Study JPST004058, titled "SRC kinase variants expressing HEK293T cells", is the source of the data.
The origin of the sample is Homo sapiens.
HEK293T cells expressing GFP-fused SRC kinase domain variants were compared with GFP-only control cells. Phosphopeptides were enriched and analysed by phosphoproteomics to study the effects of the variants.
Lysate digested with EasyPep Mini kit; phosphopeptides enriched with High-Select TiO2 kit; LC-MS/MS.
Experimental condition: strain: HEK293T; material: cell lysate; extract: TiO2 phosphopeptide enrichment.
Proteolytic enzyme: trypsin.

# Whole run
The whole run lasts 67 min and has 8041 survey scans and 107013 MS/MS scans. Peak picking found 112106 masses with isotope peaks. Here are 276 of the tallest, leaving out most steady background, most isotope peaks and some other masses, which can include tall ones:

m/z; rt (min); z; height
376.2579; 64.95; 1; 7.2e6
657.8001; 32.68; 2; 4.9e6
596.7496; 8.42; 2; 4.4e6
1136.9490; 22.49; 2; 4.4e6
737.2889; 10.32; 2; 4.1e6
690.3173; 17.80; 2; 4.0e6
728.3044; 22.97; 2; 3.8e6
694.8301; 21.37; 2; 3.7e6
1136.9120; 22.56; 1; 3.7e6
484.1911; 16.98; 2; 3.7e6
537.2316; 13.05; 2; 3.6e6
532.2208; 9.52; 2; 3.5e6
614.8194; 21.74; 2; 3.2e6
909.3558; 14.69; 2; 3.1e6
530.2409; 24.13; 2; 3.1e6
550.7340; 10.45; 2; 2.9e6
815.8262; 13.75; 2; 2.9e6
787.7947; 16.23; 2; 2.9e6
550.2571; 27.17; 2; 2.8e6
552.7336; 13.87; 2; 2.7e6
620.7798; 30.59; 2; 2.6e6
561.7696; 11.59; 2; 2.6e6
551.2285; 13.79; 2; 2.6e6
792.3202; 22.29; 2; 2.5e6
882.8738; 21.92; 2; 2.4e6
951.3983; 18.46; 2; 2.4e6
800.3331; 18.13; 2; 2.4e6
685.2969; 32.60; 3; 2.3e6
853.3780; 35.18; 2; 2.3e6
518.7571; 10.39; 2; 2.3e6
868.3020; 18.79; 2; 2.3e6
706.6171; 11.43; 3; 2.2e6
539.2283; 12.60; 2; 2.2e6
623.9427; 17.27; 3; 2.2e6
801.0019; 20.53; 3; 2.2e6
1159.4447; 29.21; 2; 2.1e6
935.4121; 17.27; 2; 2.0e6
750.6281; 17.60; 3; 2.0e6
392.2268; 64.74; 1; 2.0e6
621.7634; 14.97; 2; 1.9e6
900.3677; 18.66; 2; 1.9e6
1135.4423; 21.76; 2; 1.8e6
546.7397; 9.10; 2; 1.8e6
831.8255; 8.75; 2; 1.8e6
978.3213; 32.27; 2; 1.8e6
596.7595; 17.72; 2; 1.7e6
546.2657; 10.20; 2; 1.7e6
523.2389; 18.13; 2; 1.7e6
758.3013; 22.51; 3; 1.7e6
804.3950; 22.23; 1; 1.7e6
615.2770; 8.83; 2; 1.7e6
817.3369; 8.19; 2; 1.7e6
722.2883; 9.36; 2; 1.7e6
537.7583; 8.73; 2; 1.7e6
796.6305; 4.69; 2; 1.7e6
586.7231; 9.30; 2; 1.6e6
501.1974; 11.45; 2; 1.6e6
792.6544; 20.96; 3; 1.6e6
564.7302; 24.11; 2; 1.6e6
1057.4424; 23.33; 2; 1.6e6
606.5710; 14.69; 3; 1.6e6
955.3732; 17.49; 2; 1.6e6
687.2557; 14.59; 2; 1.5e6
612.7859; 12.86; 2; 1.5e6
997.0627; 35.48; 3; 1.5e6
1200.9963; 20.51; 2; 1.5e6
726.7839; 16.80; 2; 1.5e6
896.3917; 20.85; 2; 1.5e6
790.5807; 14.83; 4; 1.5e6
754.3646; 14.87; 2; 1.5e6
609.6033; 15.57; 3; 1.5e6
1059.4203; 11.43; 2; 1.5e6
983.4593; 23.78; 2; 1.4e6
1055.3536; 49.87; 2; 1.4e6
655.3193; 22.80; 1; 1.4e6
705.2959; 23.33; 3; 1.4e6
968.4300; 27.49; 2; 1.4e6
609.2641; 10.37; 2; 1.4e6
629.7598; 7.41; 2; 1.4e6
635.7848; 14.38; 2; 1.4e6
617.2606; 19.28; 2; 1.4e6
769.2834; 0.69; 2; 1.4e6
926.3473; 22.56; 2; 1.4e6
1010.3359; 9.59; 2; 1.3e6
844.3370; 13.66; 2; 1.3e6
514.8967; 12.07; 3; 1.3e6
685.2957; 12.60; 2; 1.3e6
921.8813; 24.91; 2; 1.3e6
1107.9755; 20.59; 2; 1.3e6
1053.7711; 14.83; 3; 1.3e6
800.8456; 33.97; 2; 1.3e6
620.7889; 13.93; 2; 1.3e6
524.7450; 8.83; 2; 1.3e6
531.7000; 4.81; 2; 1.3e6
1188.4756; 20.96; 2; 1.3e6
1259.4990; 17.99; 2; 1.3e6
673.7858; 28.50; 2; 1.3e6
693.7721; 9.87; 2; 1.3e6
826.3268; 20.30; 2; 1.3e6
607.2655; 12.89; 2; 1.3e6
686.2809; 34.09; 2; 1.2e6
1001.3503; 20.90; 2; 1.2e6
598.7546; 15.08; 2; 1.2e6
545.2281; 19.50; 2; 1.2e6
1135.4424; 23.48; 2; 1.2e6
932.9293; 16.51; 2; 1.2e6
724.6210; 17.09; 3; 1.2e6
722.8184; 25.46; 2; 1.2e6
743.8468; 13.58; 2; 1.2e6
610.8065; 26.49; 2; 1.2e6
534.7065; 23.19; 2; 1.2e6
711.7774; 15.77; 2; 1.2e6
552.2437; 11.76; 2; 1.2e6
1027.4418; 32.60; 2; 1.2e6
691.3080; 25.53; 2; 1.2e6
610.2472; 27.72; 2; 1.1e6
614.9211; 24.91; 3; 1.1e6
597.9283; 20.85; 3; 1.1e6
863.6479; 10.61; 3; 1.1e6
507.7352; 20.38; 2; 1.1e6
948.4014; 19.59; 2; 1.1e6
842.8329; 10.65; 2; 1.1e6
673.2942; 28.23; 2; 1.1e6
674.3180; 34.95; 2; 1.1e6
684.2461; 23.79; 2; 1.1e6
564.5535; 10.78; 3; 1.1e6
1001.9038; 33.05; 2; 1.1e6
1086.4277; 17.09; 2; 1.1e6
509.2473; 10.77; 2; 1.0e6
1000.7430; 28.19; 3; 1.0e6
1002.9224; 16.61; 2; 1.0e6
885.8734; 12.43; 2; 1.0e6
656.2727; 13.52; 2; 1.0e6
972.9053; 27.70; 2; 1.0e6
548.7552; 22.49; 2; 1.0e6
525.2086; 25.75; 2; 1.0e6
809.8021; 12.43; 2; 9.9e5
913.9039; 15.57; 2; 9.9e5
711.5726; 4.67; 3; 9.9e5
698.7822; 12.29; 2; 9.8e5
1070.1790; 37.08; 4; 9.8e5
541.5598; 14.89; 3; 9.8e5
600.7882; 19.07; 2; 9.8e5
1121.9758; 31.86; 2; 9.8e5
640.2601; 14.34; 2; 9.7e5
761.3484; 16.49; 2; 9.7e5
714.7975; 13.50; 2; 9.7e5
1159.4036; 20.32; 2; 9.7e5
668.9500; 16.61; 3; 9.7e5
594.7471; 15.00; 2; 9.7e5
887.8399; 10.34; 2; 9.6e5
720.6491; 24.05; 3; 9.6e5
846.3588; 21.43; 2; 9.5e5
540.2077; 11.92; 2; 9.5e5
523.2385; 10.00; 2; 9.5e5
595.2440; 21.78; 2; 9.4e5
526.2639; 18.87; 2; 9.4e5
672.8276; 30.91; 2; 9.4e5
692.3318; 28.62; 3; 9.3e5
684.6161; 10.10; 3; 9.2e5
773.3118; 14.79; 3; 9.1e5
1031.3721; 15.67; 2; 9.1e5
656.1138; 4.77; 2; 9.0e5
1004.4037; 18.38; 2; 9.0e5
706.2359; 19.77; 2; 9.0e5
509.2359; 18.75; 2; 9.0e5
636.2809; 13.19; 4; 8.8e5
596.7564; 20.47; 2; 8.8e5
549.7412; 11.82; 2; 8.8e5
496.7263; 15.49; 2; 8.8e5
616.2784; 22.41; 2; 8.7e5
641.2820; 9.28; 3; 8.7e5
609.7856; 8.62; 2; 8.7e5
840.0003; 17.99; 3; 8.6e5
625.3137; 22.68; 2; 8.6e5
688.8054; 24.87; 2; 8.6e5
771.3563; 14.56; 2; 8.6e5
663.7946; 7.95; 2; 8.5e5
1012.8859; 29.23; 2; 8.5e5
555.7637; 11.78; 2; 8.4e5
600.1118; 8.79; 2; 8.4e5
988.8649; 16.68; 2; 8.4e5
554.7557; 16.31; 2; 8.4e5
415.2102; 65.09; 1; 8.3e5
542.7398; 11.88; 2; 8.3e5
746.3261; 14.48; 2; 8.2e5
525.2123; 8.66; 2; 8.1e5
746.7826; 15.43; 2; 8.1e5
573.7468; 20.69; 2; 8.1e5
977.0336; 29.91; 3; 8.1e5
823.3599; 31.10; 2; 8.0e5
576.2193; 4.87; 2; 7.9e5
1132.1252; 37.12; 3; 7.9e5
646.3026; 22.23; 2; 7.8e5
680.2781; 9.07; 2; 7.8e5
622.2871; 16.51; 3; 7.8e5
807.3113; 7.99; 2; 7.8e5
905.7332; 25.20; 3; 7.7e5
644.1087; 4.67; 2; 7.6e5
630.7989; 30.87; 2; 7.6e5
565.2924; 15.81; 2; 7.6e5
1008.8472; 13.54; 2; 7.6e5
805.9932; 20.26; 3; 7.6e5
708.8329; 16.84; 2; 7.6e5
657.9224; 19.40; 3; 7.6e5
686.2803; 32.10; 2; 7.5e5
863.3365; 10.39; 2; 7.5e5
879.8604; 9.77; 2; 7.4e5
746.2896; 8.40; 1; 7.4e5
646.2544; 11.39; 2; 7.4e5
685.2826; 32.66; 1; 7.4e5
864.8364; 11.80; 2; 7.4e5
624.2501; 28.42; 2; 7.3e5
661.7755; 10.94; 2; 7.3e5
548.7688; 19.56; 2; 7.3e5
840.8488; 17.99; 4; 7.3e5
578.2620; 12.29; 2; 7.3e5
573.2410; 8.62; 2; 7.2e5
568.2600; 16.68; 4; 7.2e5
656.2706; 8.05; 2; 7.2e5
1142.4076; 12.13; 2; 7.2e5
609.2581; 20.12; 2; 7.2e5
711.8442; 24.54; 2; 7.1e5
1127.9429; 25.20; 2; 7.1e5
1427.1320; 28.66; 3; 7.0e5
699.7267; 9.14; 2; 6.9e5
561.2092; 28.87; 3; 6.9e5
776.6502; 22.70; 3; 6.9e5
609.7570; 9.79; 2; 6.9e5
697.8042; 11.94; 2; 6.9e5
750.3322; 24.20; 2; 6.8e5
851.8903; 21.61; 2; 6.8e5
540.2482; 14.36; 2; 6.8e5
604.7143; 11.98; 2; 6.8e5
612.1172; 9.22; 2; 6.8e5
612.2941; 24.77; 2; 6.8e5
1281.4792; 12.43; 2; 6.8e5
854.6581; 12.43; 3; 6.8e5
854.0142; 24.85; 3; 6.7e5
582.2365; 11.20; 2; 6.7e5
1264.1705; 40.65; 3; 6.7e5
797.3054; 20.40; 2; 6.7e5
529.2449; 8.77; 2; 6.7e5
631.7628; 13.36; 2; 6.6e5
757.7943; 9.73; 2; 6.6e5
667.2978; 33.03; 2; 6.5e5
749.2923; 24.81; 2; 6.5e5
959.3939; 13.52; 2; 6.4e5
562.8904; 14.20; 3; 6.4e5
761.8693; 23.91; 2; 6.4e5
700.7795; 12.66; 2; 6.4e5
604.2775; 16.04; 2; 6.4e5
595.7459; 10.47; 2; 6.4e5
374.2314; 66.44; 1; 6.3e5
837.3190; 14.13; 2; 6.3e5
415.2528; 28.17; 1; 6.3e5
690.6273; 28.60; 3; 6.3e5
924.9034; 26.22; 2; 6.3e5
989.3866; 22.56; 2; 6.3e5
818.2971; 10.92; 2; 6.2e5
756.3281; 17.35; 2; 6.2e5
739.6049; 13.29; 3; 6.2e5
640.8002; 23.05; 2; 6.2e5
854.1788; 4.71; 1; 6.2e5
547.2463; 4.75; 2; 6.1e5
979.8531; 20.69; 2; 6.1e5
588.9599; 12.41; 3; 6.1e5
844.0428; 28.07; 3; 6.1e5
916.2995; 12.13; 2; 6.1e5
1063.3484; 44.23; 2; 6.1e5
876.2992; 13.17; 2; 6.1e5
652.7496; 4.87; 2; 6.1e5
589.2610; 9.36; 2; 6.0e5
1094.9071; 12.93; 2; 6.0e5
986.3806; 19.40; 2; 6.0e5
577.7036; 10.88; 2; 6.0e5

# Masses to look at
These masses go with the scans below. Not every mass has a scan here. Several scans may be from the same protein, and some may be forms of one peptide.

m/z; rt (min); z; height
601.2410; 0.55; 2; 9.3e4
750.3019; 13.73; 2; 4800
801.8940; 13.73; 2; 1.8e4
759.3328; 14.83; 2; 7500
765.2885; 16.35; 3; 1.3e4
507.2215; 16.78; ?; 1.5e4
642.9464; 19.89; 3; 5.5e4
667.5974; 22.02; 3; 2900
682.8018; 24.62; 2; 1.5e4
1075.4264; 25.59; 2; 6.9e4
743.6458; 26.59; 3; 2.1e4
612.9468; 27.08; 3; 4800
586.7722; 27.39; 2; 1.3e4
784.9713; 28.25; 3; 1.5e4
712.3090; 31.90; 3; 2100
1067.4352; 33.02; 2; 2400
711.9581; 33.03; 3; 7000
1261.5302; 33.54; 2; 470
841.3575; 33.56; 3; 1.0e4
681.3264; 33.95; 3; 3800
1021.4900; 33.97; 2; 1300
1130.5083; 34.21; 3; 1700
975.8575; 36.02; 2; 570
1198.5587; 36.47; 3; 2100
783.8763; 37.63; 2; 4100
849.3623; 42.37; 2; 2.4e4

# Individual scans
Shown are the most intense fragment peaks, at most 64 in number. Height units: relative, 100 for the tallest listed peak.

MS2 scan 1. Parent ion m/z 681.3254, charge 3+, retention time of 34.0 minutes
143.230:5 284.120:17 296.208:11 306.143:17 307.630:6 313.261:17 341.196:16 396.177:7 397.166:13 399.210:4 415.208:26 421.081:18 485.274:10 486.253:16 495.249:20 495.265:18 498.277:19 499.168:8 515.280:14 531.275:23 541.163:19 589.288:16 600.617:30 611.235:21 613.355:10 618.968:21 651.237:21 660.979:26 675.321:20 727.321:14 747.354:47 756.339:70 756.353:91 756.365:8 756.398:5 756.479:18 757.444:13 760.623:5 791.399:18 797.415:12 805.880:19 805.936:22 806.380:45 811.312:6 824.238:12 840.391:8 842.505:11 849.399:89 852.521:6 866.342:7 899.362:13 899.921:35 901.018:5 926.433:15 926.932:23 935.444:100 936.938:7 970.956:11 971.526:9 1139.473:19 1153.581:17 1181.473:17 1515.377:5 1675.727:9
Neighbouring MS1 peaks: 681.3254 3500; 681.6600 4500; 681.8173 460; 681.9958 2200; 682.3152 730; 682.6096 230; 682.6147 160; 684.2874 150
Identified fragments:
971.53: y8
756.35: y12 2+
805.88: y13 2+
849.40: y14 2+
899.92: y15 2+
935.44: y16 2+
970.96: y17 2+
531.28: b6
840.39: y14-H2O 2+
926.43: y16-H2O 2+
926.93: y16-NH3 2+
675.32: precursor-H2O 3+
Peptide candidates:
1) TAATSVPAY[Phospho]EPLDSLDRR, fairly confident, 90%

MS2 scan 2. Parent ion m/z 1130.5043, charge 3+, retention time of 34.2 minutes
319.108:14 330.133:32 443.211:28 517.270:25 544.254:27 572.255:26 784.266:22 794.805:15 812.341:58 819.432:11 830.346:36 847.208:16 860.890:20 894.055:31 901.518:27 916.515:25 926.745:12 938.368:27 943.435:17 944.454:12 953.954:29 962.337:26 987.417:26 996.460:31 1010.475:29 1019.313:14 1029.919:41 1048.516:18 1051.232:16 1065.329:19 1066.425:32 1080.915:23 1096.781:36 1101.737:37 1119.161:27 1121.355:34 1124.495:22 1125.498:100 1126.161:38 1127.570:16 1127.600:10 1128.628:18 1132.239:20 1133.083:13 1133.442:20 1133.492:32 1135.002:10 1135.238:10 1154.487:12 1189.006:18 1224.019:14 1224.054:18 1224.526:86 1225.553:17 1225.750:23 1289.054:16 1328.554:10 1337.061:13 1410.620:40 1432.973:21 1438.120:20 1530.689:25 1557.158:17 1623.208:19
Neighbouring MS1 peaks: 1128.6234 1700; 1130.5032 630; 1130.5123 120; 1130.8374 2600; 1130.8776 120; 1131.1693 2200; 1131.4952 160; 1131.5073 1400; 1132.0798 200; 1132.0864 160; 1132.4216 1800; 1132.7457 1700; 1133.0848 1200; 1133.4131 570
Identified fragments:
517.27: y4
1010.48: y19 2+
1224.02: y22 2+
1530.69: y28 2+
330.13: b3
443.21: b4
572.26: b5
830.35: b8
943.44: b9
1127.57: b11
1029.92: b19 2+
812.34: b8-H2O
996.46: b10-H2O
1124.50: precursor-H2O 3+
Peptide candidates:
1) EAELENSGLALY[Phospho]DGKDGTDGETEVGEIQQNK, tentative, 45%
2) EAELENSGLALYDGKDGTDGET[Phospho]EVGEIQQNK, doubtful, 35%
3) EAELENSGLALYDGKDGT[Phospho]DGETEVGEIQQNK, doubtful, 5%
The doubt is over which residue is modified.

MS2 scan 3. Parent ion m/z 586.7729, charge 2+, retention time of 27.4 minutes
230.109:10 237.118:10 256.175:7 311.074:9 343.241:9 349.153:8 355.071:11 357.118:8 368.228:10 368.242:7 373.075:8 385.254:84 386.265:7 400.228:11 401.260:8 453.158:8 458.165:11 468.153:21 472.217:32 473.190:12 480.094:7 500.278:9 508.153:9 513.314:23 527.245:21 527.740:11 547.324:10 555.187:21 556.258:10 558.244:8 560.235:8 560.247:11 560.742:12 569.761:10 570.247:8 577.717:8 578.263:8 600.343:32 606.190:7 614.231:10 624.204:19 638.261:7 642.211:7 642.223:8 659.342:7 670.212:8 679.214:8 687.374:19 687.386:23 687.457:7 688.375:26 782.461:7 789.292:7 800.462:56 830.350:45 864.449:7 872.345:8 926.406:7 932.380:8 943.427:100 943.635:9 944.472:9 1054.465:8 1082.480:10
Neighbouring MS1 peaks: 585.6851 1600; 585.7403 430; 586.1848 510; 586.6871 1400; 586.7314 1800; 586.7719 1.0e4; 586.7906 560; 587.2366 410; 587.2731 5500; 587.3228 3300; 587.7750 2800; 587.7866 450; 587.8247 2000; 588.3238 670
Identified fragments:
400.23: y3
513.31: y4
600.34: y5
687.37: y6
800.46: y7
373.08: b2
782.46: y7-H2O
355.07: b2-H2O
468.15: b3-H2O
555.19: b4-H2O
642.22: b5-H2O
458.17: a3
578.26: precursor-NH3 2+
Peptide candidates:
1) EY[Phospho]LSSLQPR, confident, 99%

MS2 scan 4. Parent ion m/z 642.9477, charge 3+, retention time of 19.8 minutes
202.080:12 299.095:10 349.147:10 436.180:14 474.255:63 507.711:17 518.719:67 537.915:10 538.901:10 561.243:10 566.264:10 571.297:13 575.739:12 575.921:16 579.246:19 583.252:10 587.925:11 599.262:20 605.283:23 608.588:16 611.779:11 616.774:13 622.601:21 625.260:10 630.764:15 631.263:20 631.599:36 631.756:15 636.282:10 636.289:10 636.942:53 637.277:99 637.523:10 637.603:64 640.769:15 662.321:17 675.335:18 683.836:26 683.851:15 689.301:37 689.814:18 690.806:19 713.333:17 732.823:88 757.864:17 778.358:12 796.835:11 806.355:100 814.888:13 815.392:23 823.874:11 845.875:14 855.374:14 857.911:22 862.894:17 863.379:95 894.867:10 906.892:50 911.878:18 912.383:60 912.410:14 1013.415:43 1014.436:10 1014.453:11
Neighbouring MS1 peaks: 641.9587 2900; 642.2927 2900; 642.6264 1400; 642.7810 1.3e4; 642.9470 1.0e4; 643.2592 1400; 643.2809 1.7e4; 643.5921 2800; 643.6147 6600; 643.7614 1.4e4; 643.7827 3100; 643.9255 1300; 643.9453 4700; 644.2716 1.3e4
Identified fragments:
474.26: y4
1013.42: y9
575.74: y10 2+
689.30: y12 2+
732.82: y13 2+
806.36: y14 2+
863.38: y15 2+
575.92: y15 3+
906.89: y16 2+
202.08: b2
630.76: y11-H2O 2+
631.26: y11-NH3 2+
683.84: y13-H3PO4 2+
857.91: y16-H3PO4 2+
299.10: b3-NH3
636.94: precursor-H2O 3+
637.28: precursor-NH3 3+
349.15: int SNF
436.18: int SNFS
Peptide candidates:
1) NSNFSVQHPSSTS[Phospho]PTEK, leaning, 65%
2) NSNFSVQHPSS[Phospho]TSPTEK, doubtful, 20%
3) NSNFSVQHPSST[Phospho]SPTEK, doubtful, 10%
The doubt is over which residue is modified.

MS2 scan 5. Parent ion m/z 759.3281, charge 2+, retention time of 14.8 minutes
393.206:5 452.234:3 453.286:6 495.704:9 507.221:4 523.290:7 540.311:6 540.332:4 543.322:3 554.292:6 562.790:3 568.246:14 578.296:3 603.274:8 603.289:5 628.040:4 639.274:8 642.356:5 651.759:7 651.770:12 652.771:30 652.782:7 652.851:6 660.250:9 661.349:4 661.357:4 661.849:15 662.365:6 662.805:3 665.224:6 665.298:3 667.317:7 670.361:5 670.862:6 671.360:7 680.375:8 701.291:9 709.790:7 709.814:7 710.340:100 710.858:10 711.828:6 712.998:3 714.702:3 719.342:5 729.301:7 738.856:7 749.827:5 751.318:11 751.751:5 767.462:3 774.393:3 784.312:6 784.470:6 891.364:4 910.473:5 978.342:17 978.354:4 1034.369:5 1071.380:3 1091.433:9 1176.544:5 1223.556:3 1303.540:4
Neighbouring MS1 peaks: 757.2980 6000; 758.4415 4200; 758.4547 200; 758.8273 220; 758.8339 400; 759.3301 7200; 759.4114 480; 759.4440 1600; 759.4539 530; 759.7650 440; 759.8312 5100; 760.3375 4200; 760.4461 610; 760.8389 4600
Identified fragments:
665.22: y4
978.34: y7
1091.43: y8
651.77: y10 2+
540.31: b5
1176.54: b10
523.29: b5-NH3
710.34: precursor-H3PO4 2+
453.29: int KPNL
Peptide candidates:
1) SKPNLPSES[Phospho]RS[Phospho]R, doubtful, 35%
2) SKPNLPS[Phospho]ESRS[Phospho]R, doubtful, 35%
3) SKPNLPS[Phospho]ES[Phospho]RSR, doubtful, 20%
The doubt is over which residue is modified.

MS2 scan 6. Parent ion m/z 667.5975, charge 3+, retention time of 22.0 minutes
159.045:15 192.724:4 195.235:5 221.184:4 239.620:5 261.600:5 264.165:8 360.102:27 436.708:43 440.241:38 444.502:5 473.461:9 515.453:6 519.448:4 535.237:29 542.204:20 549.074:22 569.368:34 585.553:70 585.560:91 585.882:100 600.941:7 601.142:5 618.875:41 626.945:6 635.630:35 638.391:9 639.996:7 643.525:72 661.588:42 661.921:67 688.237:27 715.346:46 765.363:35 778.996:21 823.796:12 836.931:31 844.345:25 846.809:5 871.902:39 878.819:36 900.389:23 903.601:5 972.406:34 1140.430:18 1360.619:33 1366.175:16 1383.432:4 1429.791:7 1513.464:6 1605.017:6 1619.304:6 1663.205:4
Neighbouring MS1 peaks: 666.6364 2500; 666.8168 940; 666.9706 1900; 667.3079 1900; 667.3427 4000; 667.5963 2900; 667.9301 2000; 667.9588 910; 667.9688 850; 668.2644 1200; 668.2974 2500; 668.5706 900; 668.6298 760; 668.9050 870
Identified fragments:
440.24: y3
585.55: y12 3+
844.35: b7
972.41: b8
688.24: b10 2+
1140.43: y7-NH3
661.59: precursor-H2O 3+
661.92: precursor-NH3 3+
Peptide candidates:
1) VFHTEDDQY[Phospho]C[Carbamidomethyl]WQHR, fairly confident, 90%

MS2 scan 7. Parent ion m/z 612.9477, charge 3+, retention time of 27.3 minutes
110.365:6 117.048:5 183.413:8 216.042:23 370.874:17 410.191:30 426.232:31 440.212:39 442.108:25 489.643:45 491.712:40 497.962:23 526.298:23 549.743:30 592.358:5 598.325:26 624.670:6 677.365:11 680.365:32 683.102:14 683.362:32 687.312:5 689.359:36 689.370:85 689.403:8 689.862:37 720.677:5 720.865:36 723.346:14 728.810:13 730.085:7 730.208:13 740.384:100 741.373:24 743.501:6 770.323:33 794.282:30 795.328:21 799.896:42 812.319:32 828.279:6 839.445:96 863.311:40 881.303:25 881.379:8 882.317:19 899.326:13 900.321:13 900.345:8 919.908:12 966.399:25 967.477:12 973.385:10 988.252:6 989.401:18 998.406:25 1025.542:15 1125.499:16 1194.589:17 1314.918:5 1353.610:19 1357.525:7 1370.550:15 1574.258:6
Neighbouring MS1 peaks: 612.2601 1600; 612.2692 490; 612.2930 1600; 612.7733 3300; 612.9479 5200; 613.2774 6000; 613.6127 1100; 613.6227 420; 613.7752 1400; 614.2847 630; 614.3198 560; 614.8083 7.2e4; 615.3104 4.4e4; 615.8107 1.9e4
Identified fragments:
683.36: y7
740.38: y8
839.45: y9
1025.54: y11
689.37: y15 2+
899.33: b8
998.41: b9
723.35: y8-NH3
680.37: y15-H2O 2+
442.11: b3-H2O
794.28: b7-H2O
881.30: b8-H2O
216.04: immonium Y(ph)
Peptide candidates:
1) DTY[Phospho]PPSASVVGASVGGHR, fairly confident, 90%

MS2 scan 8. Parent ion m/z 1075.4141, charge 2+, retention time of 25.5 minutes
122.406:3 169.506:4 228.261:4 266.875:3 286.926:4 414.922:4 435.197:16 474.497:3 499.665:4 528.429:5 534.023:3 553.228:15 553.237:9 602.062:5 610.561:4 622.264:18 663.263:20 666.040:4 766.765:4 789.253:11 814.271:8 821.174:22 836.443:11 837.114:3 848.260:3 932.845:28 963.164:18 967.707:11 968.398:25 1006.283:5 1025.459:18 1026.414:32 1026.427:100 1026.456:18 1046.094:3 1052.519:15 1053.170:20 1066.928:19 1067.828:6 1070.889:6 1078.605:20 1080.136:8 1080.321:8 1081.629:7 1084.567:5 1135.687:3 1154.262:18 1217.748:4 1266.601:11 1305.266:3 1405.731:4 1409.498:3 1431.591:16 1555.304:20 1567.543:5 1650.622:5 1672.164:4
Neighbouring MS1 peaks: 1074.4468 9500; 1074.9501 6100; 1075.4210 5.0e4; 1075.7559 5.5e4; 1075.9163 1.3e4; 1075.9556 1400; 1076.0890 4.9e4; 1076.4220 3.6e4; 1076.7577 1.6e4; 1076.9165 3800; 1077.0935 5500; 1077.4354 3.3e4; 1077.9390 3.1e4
Identified fragments:
435.20: y3
553.24: b6
1650.62: y14-H2O
622.26: b7-H3PO4
789.25: b8-H3PO4
1026.43: precursor-H3PO4 2+
Peptide candidates:
1) SEAGHAS[Phospho]S[Phospho]PDSEVTSLC[Carbamidomethyl]QK, doubtful, 35%
2) none of these, leaning, 65%

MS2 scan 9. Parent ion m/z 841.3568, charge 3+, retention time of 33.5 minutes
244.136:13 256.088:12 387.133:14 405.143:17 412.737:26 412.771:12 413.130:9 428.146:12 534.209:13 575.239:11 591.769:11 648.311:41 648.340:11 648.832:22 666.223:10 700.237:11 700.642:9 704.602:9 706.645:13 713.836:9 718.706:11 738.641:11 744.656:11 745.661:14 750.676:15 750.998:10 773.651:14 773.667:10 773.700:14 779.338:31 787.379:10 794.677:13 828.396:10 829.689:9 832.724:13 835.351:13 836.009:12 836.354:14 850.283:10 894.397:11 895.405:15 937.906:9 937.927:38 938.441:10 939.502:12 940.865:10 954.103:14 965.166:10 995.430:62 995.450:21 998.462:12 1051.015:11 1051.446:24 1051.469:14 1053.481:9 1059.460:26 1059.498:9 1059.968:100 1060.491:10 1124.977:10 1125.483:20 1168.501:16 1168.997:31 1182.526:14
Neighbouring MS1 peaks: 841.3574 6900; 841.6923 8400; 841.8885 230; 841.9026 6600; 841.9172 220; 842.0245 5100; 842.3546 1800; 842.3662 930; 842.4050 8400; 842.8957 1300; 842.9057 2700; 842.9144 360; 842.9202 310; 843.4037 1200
Identified fragments:
412.74: y7 2+
939.50: y8
1182.53: y9
591.77: y9 2+
648.31: y10 2+
894.40: y14 2+
937.93: y15 2+
995.43: y16 2+
1059.46: y17 2+
1124.98: y18 2+
1168.50: y19 2+
779.34: y19 3+
405.14: b4
850.28: b8
256.09: b3-H2O
387.13: b4-H2O
835.35: precursor-H2O 3+
1125.48: y18 2+ isotope
1169.00: y19 2+ isotope
Peptide candidates:
1) DASMQDSDTFEIY[Phospho]DPRNPVNK, confident, 99%

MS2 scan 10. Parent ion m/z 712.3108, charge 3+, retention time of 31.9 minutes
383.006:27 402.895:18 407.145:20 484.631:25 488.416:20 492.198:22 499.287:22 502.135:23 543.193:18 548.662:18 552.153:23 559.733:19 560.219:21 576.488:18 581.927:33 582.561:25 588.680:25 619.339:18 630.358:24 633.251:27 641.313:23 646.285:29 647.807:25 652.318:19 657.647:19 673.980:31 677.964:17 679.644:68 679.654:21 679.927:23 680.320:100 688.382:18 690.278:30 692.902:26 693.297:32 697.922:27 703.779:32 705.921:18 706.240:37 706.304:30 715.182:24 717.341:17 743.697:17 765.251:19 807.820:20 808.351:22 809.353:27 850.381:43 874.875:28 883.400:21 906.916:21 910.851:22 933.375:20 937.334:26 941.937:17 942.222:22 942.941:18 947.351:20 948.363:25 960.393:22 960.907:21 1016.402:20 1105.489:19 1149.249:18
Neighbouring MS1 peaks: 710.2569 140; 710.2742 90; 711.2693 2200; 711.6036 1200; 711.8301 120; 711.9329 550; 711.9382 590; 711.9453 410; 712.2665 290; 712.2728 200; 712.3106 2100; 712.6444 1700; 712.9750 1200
Identified fragments:
633.25: y5
690.28: y6
808.35: y13 2+
693.30: y17 3+
941.94: y16-H3PO4 2+
883.40: b16-H3PO4 2+
679.65: precursor-H3PO4 3+
706.30: precursor-H2O 3+
Peptide candidates:
1) GPALT[Phospho]PIRDEEWGGHS[Phospho]PR, fairly confident, 90%

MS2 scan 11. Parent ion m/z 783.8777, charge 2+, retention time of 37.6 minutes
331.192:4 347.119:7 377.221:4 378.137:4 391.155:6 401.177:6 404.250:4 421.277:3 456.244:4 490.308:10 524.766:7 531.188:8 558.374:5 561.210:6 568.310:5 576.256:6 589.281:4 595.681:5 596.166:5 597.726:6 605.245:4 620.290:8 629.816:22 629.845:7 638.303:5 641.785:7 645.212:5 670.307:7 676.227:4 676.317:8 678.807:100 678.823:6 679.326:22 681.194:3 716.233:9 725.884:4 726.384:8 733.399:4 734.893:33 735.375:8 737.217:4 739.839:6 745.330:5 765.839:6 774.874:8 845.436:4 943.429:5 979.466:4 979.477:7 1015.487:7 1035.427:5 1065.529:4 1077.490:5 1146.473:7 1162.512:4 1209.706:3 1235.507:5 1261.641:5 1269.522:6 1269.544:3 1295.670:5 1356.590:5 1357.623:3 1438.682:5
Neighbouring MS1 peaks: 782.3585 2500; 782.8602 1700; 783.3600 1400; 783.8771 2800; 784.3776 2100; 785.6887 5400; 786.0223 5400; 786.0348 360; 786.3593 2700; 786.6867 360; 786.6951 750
Identified fragments:
404.25: y4
979.48: y9
1146.47: y10
1356.59: y12
678.81: y12 2+
421.28: b4
943.43: b8
735.38: y7-H2O
629.82: y12-H3PO4 2+
670.31: y12-NH3 2+
490.31: b5-H3PO4
845.44: b8-H3PO4
1065.53: b10-H3PO4
734.89: precursor-H3PO4 2+
774.87: precursor-H2O 2+
Peptide candidates:
1) PLPLS[Phospho]PEEGYVSAK, leaning, 75%
2) none of these, doubtful, 25%

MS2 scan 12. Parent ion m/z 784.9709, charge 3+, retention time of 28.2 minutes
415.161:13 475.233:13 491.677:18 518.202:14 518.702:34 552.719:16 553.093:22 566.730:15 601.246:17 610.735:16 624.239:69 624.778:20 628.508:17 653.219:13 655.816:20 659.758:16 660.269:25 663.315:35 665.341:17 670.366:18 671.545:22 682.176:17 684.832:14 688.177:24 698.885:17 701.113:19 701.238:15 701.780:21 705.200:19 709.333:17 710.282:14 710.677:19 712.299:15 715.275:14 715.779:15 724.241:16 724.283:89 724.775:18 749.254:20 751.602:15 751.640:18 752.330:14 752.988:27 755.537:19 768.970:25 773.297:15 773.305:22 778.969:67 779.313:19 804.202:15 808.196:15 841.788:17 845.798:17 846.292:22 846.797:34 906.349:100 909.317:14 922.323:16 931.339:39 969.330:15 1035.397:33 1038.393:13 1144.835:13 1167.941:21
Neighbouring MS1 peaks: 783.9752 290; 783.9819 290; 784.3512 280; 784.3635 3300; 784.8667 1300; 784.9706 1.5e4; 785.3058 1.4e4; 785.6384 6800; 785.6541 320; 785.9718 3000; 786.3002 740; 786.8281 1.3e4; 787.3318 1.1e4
Identified fragments:
475.23: y3
663.32: y5
906.35: y6
1035.40: y7
518.20: y7 2+
566.73: b9 2+
624.24: b10 2+
659.76: b11 2+
724.28: b12 2+
845.80: b13 2+
724.24: y10-NH3 2+
715.28: b12-H2O 2+
778.97: precursor-H2O 3+
715.78: b12-H2O 2+ isotope
846.29: b13 2+ isotope
846.80: b13 2+ 2nd isotope
Peptide candidates:
1) GHLHDLSEY[Phospho]DAEY[Phospho]STWNR, fairly confident, 85%
2) none of these, doubtful, 15%

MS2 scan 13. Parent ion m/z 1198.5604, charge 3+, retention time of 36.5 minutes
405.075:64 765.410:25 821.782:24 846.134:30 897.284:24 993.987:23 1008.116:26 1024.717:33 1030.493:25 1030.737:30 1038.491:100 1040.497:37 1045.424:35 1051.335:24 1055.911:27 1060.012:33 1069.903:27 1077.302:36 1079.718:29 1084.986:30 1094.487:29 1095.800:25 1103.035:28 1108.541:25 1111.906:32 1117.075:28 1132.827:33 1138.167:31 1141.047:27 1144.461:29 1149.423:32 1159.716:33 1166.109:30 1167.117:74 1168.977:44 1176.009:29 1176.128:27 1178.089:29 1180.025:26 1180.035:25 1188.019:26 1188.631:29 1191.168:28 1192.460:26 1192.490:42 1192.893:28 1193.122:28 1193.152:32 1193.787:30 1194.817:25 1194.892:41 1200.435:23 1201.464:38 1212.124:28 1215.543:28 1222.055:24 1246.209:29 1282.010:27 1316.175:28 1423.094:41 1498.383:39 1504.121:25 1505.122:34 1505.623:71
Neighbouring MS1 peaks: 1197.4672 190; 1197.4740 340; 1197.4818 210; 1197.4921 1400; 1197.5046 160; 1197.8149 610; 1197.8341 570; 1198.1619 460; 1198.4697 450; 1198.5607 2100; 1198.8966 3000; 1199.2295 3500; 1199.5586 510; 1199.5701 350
Identified fragments: none made
Peptide candidates: no peptide assigned

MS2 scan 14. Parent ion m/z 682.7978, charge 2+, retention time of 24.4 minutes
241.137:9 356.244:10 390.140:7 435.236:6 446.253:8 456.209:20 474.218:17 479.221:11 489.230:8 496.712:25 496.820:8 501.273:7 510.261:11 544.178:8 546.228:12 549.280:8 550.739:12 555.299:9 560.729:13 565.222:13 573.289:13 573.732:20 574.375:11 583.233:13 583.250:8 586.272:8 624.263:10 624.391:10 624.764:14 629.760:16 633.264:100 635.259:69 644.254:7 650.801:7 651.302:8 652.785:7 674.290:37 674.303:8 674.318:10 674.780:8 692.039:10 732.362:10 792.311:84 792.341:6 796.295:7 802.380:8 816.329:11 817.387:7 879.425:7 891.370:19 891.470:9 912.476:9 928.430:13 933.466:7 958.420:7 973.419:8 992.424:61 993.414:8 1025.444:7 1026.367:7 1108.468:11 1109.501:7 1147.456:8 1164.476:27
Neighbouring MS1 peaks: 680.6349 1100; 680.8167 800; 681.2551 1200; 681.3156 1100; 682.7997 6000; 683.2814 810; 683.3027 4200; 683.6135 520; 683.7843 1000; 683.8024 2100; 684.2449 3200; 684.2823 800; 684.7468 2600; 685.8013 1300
Identified fragments:
435.24: y3
549.28: y4
792.31: y5
891.37: y6
992.42: y7
496.71: y7 2+
1164.48: y9
633.26: y10 2+
474.22: b5
573.29: b6
816.33: b7
928.43: y7-CH4SO
1147.46: y9-NH3
573.73: y9-H2O 2+
624.26: y10-H2O 2+
456.21: b5-H2O
650.80: precursor-CH4SO 2+
674.29: precursor-NH3 2+
624.76: y10-H2O 2+ isotope
651.30: precursor-CH4SO 2+ isotope
Peptide candidates:
1) VTGDTVY[Phospho]NM[Oxidation]LR, confident, 99%

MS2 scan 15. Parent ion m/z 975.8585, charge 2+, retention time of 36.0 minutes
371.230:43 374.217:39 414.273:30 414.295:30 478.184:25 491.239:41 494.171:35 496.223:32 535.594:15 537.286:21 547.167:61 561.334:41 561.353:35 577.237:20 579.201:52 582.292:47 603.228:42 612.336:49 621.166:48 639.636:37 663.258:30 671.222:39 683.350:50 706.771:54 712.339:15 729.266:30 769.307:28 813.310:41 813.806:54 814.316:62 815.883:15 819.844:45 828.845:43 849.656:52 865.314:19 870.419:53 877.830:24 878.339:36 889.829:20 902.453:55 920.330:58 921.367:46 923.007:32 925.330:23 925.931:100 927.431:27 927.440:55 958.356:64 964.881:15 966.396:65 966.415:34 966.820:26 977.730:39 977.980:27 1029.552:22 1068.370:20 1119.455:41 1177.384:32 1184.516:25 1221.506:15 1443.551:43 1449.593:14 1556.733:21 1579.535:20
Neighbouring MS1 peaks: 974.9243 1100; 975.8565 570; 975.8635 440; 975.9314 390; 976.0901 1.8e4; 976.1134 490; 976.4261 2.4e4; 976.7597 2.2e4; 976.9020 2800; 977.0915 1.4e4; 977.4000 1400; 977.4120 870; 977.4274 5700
Identified fragments:
663.26: y4
865.31: y6
769.31: b7
478.18: b5-H2O
1068.37: b10-H2O
Peptide candidates:
1) SSSFSSWDDSSDSY[Phospho]WK, tentative, 55%
2) none of these, tentative, 45%

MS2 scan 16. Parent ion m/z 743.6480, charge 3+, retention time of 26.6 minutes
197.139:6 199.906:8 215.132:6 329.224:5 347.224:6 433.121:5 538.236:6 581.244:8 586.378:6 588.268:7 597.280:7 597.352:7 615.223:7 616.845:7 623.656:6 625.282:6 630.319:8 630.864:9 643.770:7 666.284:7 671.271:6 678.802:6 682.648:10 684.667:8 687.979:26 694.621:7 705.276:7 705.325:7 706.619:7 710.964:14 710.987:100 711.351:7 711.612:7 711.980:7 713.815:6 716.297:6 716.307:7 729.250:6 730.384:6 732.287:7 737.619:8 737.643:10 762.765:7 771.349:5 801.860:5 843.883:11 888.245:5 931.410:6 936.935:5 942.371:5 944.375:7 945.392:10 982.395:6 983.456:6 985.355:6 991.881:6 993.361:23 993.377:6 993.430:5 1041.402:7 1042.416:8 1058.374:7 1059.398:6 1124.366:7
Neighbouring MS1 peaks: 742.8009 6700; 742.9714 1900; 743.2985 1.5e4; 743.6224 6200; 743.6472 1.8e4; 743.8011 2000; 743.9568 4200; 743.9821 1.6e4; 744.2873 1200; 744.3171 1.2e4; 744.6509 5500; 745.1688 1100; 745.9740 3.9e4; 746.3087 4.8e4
Identified fragments:
347.22: y3
643.77: y10 2+
687.98: y18 3+
597.28: b11 2+
329.22: y3-H2O
588.27: b11-H2O 2+
982.40: b17-H2O 2+
710.99: precursor-H3PO4 3+
737.64: precursor-H2O 3+
Peptide candidates:
1) S[Phospho]PPRPSPGSLHY[Phospho]SDEDVTK, doubtful, 25%
2) S[Phospho]PPRPSPGSLHYS[Phospho]DEDVTK, doubtful, 10%
3) S[Phospho]PPRPSPGSLHYSDEDVT[Phospho]K, doubtful, 5%
4) none of these, tentative, 60%
The doubt is over which residue is modified.

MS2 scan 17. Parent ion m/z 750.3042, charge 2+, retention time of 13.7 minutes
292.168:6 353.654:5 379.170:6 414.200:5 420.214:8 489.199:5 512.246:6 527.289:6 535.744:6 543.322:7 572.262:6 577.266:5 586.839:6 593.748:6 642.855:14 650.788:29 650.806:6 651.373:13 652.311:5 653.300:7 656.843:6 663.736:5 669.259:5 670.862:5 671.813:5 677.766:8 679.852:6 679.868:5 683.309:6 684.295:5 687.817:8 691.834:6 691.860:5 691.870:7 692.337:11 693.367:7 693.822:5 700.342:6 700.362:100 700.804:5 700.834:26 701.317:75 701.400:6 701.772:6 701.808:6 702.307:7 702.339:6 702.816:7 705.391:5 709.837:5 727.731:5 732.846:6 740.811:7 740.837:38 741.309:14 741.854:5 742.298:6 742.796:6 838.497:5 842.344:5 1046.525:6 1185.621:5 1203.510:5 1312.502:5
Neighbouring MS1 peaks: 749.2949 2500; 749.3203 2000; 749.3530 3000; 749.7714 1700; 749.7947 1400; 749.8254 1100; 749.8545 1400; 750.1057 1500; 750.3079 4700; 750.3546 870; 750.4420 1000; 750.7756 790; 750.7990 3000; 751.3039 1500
Identified fragments:
414.20: b4
527.29: b5
1203.51: y10-H3PO4
650.79: y11-H3PO4 2+
701.32: precursor-H3PO4 2+
741.31: precursor-H2O 2+
Peptide candidates:
1) TPSQLS[Phospho]DNNC[Carbamidomethyl]RQ, fairly confident, 90%

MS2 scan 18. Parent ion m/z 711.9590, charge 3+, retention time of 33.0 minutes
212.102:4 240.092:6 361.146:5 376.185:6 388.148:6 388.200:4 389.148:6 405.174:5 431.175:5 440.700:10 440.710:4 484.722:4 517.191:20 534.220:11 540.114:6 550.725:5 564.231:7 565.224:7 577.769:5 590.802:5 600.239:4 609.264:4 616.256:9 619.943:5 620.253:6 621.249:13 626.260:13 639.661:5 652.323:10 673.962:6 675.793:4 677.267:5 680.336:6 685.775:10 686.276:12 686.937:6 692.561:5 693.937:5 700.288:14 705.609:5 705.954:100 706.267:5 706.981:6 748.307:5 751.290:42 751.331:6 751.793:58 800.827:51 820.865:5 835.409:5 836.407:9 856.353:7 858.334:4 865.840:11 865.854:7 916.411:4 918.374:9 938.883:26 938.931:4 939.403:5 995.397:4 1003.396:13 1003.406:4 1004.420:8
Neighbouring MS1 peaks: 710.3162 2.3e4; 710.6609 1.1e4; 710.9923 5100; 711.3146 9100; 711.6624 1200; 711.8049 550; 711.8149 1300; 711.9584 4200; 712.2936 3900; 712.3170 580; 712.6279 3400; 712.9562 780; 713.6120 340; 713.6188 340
Identified fragments:
431.18: y7 2+
918.37: y8
621.25: y11 2+
685.78: y12 2+
751.29: y13 2+
800.83: y14 2+
938.88: y16 2+
626.26: y16 3+
1003.41: y17 2+
405.17: b3
534.22: b4
677.27: y12-NH3 2+
856.35: y15-H2O 2+
388.15: b3-NH3
517.19: b4-NH3
616.26: b5-NH3
564.23: b9-H2O 2+
600.24: b10-NH3 2+
705.95: precursor-H2O 3+
376.19: int FEV
686.28: y12 2+ isotope
751.79: y13 2+ isotope
Peptide candidates:
1) QEFEVMEDHAGTY[Phospho]GLGDR, fairly confident, 95%

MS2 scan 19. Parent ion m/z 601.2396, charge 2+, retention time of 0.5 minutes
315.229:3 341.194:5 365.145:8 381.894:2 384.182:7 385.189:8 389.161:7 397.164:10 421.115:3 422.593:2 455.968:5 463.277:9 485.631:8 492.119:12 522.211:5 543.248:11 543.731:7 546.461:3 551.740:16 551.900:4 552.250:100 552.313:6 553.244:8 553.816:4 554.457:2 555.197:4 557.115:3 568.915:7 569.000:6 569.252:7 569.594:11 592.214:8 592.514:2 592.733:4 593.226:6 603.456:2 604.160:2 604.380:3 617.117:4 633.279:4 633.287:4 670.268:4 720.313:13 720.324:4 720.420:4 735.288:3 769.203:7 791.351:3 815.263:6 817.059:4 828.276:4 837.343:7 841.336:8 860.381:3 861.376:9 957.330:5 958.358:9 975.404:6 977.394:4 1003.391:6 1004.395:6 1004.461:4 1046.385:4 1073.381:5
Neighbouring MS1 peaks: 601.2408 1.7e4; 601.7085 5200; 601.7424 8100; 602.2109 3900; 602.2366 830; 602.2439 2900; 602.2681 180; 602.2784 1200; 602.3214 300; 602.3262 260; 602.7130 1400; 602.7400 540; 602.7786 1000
Identified fragments:
633.29: y5
720.31: y6
791.35: y7
958.36: y8
1073.38: y9
860.38: y8-H3PO4
975.40: y9-H3PO4
384.18: b4-H3PO4
552.25: precursor-H3PO4 2+
592.73: precursor-NH3 2+
Peptide candidates:
1) KDS[Phospho]ASEEEAR, confident, 98%

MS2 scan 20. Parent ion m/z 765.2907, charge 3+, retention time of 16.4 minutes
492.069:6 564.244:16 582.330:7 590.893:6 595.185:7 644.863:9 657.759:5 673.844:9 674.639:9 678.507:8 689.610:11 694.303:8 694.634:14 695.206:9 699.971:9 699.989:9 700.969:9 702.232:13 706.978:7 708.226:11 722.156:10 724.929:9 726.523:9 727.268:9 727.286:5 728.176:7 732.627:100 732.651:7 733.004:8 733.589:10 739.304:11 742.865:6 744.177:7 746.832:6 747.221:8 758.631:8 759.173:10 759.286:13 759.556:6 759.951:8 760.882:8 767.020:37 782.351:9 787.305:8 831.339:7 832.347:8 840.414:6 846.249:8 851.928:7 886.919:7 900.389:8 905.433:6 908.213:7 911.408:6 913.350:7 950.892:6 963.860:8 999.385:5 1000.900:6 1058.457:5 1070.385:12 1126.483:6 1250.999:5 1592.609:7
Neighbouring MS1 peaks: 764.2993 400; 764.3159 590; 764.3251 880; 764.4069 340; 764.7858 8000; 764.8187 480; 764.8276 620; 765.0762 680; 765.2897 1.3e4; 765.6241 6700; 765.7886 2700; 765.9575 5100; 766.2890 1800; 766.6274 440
Identified fragments:
787.31: y6
900.39: y7
1126.48: y9
831.34: y13 2+
782.35: y13-H3PO4 2+
1070.39: b9-H3PO4
732.63: precursor-H3PO4 3+
759.29: precursor-H2O 3+
Peptide candidates:
1) HC[Carbamidomethyl]APS[Phospho]PDRS[Phospho]PELSSS[Phospho]RDR, doubtful, 20%
2) HC[Carbamidomethyl]APS[Phospho]PDRS[Phospho]PELSS[Phospho]SRDR, doubtful, 15%
3) HC[Carbamidomethyl]APS[Phospho]PDRS[Phospho]PELS[Phospho]SSRDR, doubtful, 15%
4) none of these, tentative, 50%
The doubt is over which residue is modified.

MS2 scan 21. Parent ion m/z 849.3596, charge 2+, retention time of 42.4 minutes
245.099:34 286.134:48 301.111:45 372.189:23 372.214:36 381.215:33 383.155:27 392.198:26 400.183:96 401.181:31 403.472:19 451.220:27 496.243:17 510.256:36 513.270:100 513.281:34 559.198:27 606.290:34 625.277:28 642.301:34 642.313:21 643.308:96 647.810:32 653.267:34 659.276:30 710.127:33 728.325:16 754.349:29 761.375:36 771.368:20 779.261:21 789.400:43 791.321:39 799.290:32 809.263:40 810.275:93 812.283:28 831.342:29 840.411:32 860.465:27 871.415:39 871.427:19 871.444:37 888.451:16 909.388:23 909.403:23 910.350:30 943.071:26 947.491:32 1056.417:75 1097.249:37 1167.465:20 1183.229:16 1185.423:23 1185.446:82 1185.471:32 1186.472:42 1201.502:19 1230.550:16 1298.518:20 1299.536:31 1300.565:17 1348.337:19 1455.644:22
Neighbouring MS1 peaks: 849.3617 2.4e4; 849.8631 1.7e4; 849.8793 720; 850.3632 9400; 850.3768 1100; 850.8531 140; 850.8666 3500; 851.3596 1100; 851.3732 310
Identified fragments:
810.28: y6
1056.42: y8
1185.45: y9
1298.52: y10
301.11: b3
400.18: b4
513.27: b5
642.31: b6
888.45: b8
1167.47: y9-H2O
383.16: b4-NH3
496.24: b5-NH3
625.28: b6-NH3
771.37: b7-H2O
871.42: b8-NH3
1201.50: b10-NH3
372.19: a4
Peptide candidates:
1) NEGVIEFVSY[Phospho]SDMK, fairly confident, 90%

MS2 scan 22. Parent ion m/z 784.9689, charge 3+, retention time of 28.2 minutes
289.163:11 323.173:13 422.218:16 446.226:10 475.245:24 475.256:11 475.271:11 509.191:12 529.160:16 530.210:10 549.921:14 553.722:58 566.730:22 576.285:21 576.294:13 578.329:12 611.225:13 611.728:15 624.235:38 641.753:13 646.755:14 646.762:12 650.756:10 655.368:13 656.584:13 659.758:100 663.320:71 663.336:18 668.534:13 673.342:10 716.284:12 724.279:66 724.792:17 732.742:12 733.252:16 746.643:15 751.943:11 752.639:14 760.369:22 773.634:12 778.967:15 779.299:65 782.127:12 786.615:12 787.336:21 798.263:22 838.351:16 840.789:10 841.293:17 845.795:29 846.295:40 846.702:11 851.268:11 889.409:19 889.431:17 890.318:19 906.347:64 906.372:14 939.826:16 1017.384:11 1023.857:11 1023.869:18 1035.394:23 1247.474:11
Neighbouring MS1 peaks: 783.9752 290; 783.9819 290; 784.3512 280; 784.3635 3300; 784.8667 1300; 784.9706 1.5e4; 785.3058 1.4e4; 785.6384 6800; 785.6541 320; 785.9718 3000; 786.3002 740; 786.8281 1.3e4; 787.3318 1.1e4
The same precursor as scan 12 and at about the same time. Shared peaks include scan 12's b9 2+, b10 2+, b11 2+, b12 2+, b13 2+, y5, y6 and y7.
Identified fragments:
289.16: y2
475.25: y3
576.29: y4
663.32: y5
906.35: y6
1035.39: y7
553.72: y8 2+
611.23: y9 2+
732.74: y10 2+
840.79: y12 2+
673.34: b6
760.37: b7
889.41: b8
566.73: b9 2+
1247.47: b10
624.24: b10 2+
659.76: b11 2+
724.28: b12 2+
845.80: b13 2+
939.83: b15 2+
1017.38: y7-H2O
509.19: y7-H2O 2+
650.76: b11-H2O 2+
1023.87: b16-H2O 2+
778.97: precursor-H2O 3+
779.30: precursor-NH3 3+
611.73: y9 2+ isotope
841.29: y12 2+ isotope
846.30: b13 2+ isotope
Peptide candidates:
1) GHLHDLSEY[Phospho]DAEY[Phospho]STWNR, confident, 99%

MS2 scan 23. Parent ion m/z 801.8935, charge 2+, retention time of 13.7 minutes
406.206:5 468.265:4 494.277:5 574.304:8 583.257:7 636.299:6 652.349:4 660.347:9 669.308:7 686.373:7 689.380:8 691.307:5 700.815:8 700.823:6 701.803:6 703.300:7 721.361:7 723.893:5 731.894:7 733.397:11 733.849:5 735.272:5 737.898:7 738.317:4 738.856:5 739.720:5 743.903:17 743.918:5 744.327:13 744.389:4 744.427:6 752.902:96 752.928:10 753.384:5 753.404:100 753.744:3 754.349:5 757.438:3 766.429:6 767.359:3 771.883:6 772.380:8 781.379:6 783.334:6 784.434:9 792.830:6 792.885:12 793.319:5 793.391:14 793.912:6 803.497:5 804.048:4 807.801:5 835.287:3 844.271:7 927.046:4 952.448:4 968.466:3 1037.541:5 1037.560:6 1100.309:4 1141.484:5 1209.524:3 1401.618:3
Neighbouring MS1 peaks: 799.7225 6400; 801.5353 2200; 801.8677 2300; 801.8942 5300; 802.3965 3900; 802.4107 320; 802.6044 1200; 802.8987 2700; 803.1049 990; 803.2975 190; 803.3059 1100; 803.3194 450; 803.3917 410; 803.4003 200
Identified fragments:
784.43: y6
468.27: b5
652.35: b7
766.43: y6-H2O
1037.54: y9-H3PO4
660.35: y12-H3PO4 2+
700.82: y12-NH3 2+
721.36: b8-H3PO4
752.90: precursor-H3PO4 2+
792.89: precursor-H2O 2+
793.39: precursor-NH3 2+
753.40: precursor-H3PO4 2+ isotope
Peptide candidates:
1) KGPGQPSS[Phospho]PQRLDR, leaning, 80%
2) KGPGQPS[Phospho]SPQRLDR, doubtful, 5%
The doubt is over which residue is modified.

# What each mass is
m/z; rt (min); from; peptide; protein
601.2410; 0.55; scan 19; KDS[Phospho]ASEEEAR; LYAR
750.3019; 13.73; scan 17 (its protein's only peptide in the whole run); TPSQLS[Phospho]DNNC[Carbamidomethyl]RQ; VPS26B (rests on one peptide)
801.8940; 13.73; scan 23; KGPGQPSS[Phospho]PQRLDR (site uncertain); CD2BP2
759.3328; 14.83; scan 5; SKPNLPSES[Phospho]RS[Phospho]R (site uncertain); SRSF4
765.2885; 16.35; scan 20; HC[Carbamidomethyl]APS[Phospho]PDRS[Phospho]PELSSS[Phospho]RDR (only a guess); RBM15, if the peptide is right
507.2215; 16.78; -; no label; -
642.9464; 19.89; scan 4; NSNFSVQHPSSTS[Phospho]PTEK (site uncertain); ERCC6
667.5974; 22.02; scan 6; VFHTEDDQY[Phospho]C[Carbamidomethyl]WQHR; ZC3H7A
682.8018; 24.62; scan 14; VTGDTVY[Phospho]NM[Oxidation]LR; CWC27
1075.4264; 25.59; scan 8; SEAGHAS[Phospho]S[Phospho]PDSEVTSLC[Carbamidomethyl]QK (only a guess); ZCCHC8, if the peptide is right
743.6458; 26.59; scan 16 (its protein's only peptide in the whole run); S[Phospho]PPRPSPGSLHY[Phospho]SDEDVTK (only a guess); SDK2, if the peptide is right (rests on one peptide)
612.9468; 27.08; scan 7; DTY[Phospho]PPSASVVGASVGGHR; RBM15
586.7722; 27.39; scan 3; EY[Phospho]LSSLQPR; THOC5
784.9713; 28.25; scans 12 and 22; GHLHDLSEY[Phospho]DAEY[Phospho]STWNR; SFSWAP
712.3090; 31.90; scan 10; GPALT[Phospho]PIRDEEWGGHS[Phospho]PR; LSR
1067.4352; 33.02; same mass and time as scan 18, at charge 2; QEFEVMEDHAGTY[Phospho]GLGDR; MAPT
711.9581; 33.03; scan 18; QEFEVMEDHAGTY[Phospho]GLGDR; MAPT
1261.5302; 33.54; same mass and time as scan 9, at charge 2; DASMQDSDTFEIY[Phospho]DPRNPVNK; CWC27
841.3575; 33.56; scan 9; DASMQDSDTFEIY[Phospho]DPRNPVNK; CWC27
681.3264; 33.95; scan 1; TAATSVPAY[Phospho]EPLDSLDRR; RBM15
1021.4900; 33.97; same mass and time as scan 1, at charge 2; TAATSVPAY[Phospho]EPLDSLDRR; RBM15
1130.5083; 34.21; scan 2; EAELENSGLALY[Phospho]DGKDGTDGETEVGEIQQNK (site uncertain); ZCCHC8
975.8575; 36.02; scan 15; SSSFSSWDDSSDSY[Phospho]WK (uncertain); ARFGAP3, if the peptide is right
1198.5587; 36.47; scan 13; no label; -
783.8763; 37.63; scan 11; PLPLS[Phospho]PEEGYVSAK (uncertain); MPDZ, if the peptide is right
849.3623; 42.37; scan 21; NEGVIEFVSY[Phospho]SDMK; SRSF4

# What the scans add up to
- Scans 1 and 7: 2 peptides of RNA-binding protein 15 (RBM15, Q96T37). These scans cover residues 264-281 and 600-617 of its 977 residues. Scan 20 may belong here too.
- Scans 5 and 21: 2 peptides of Serine/arginine-rich splicing factor 4 (SRSF4, Q08170). These scans cover residues 141-154 and 450-461 of its 494 residues.
- Scans 9 and 14: 2 peptides of Spliceosome-associated protein CWC27 homolog (CWC27, Q6UX04). These scans cover residues 133-143 and 435-455 of its 472 residues.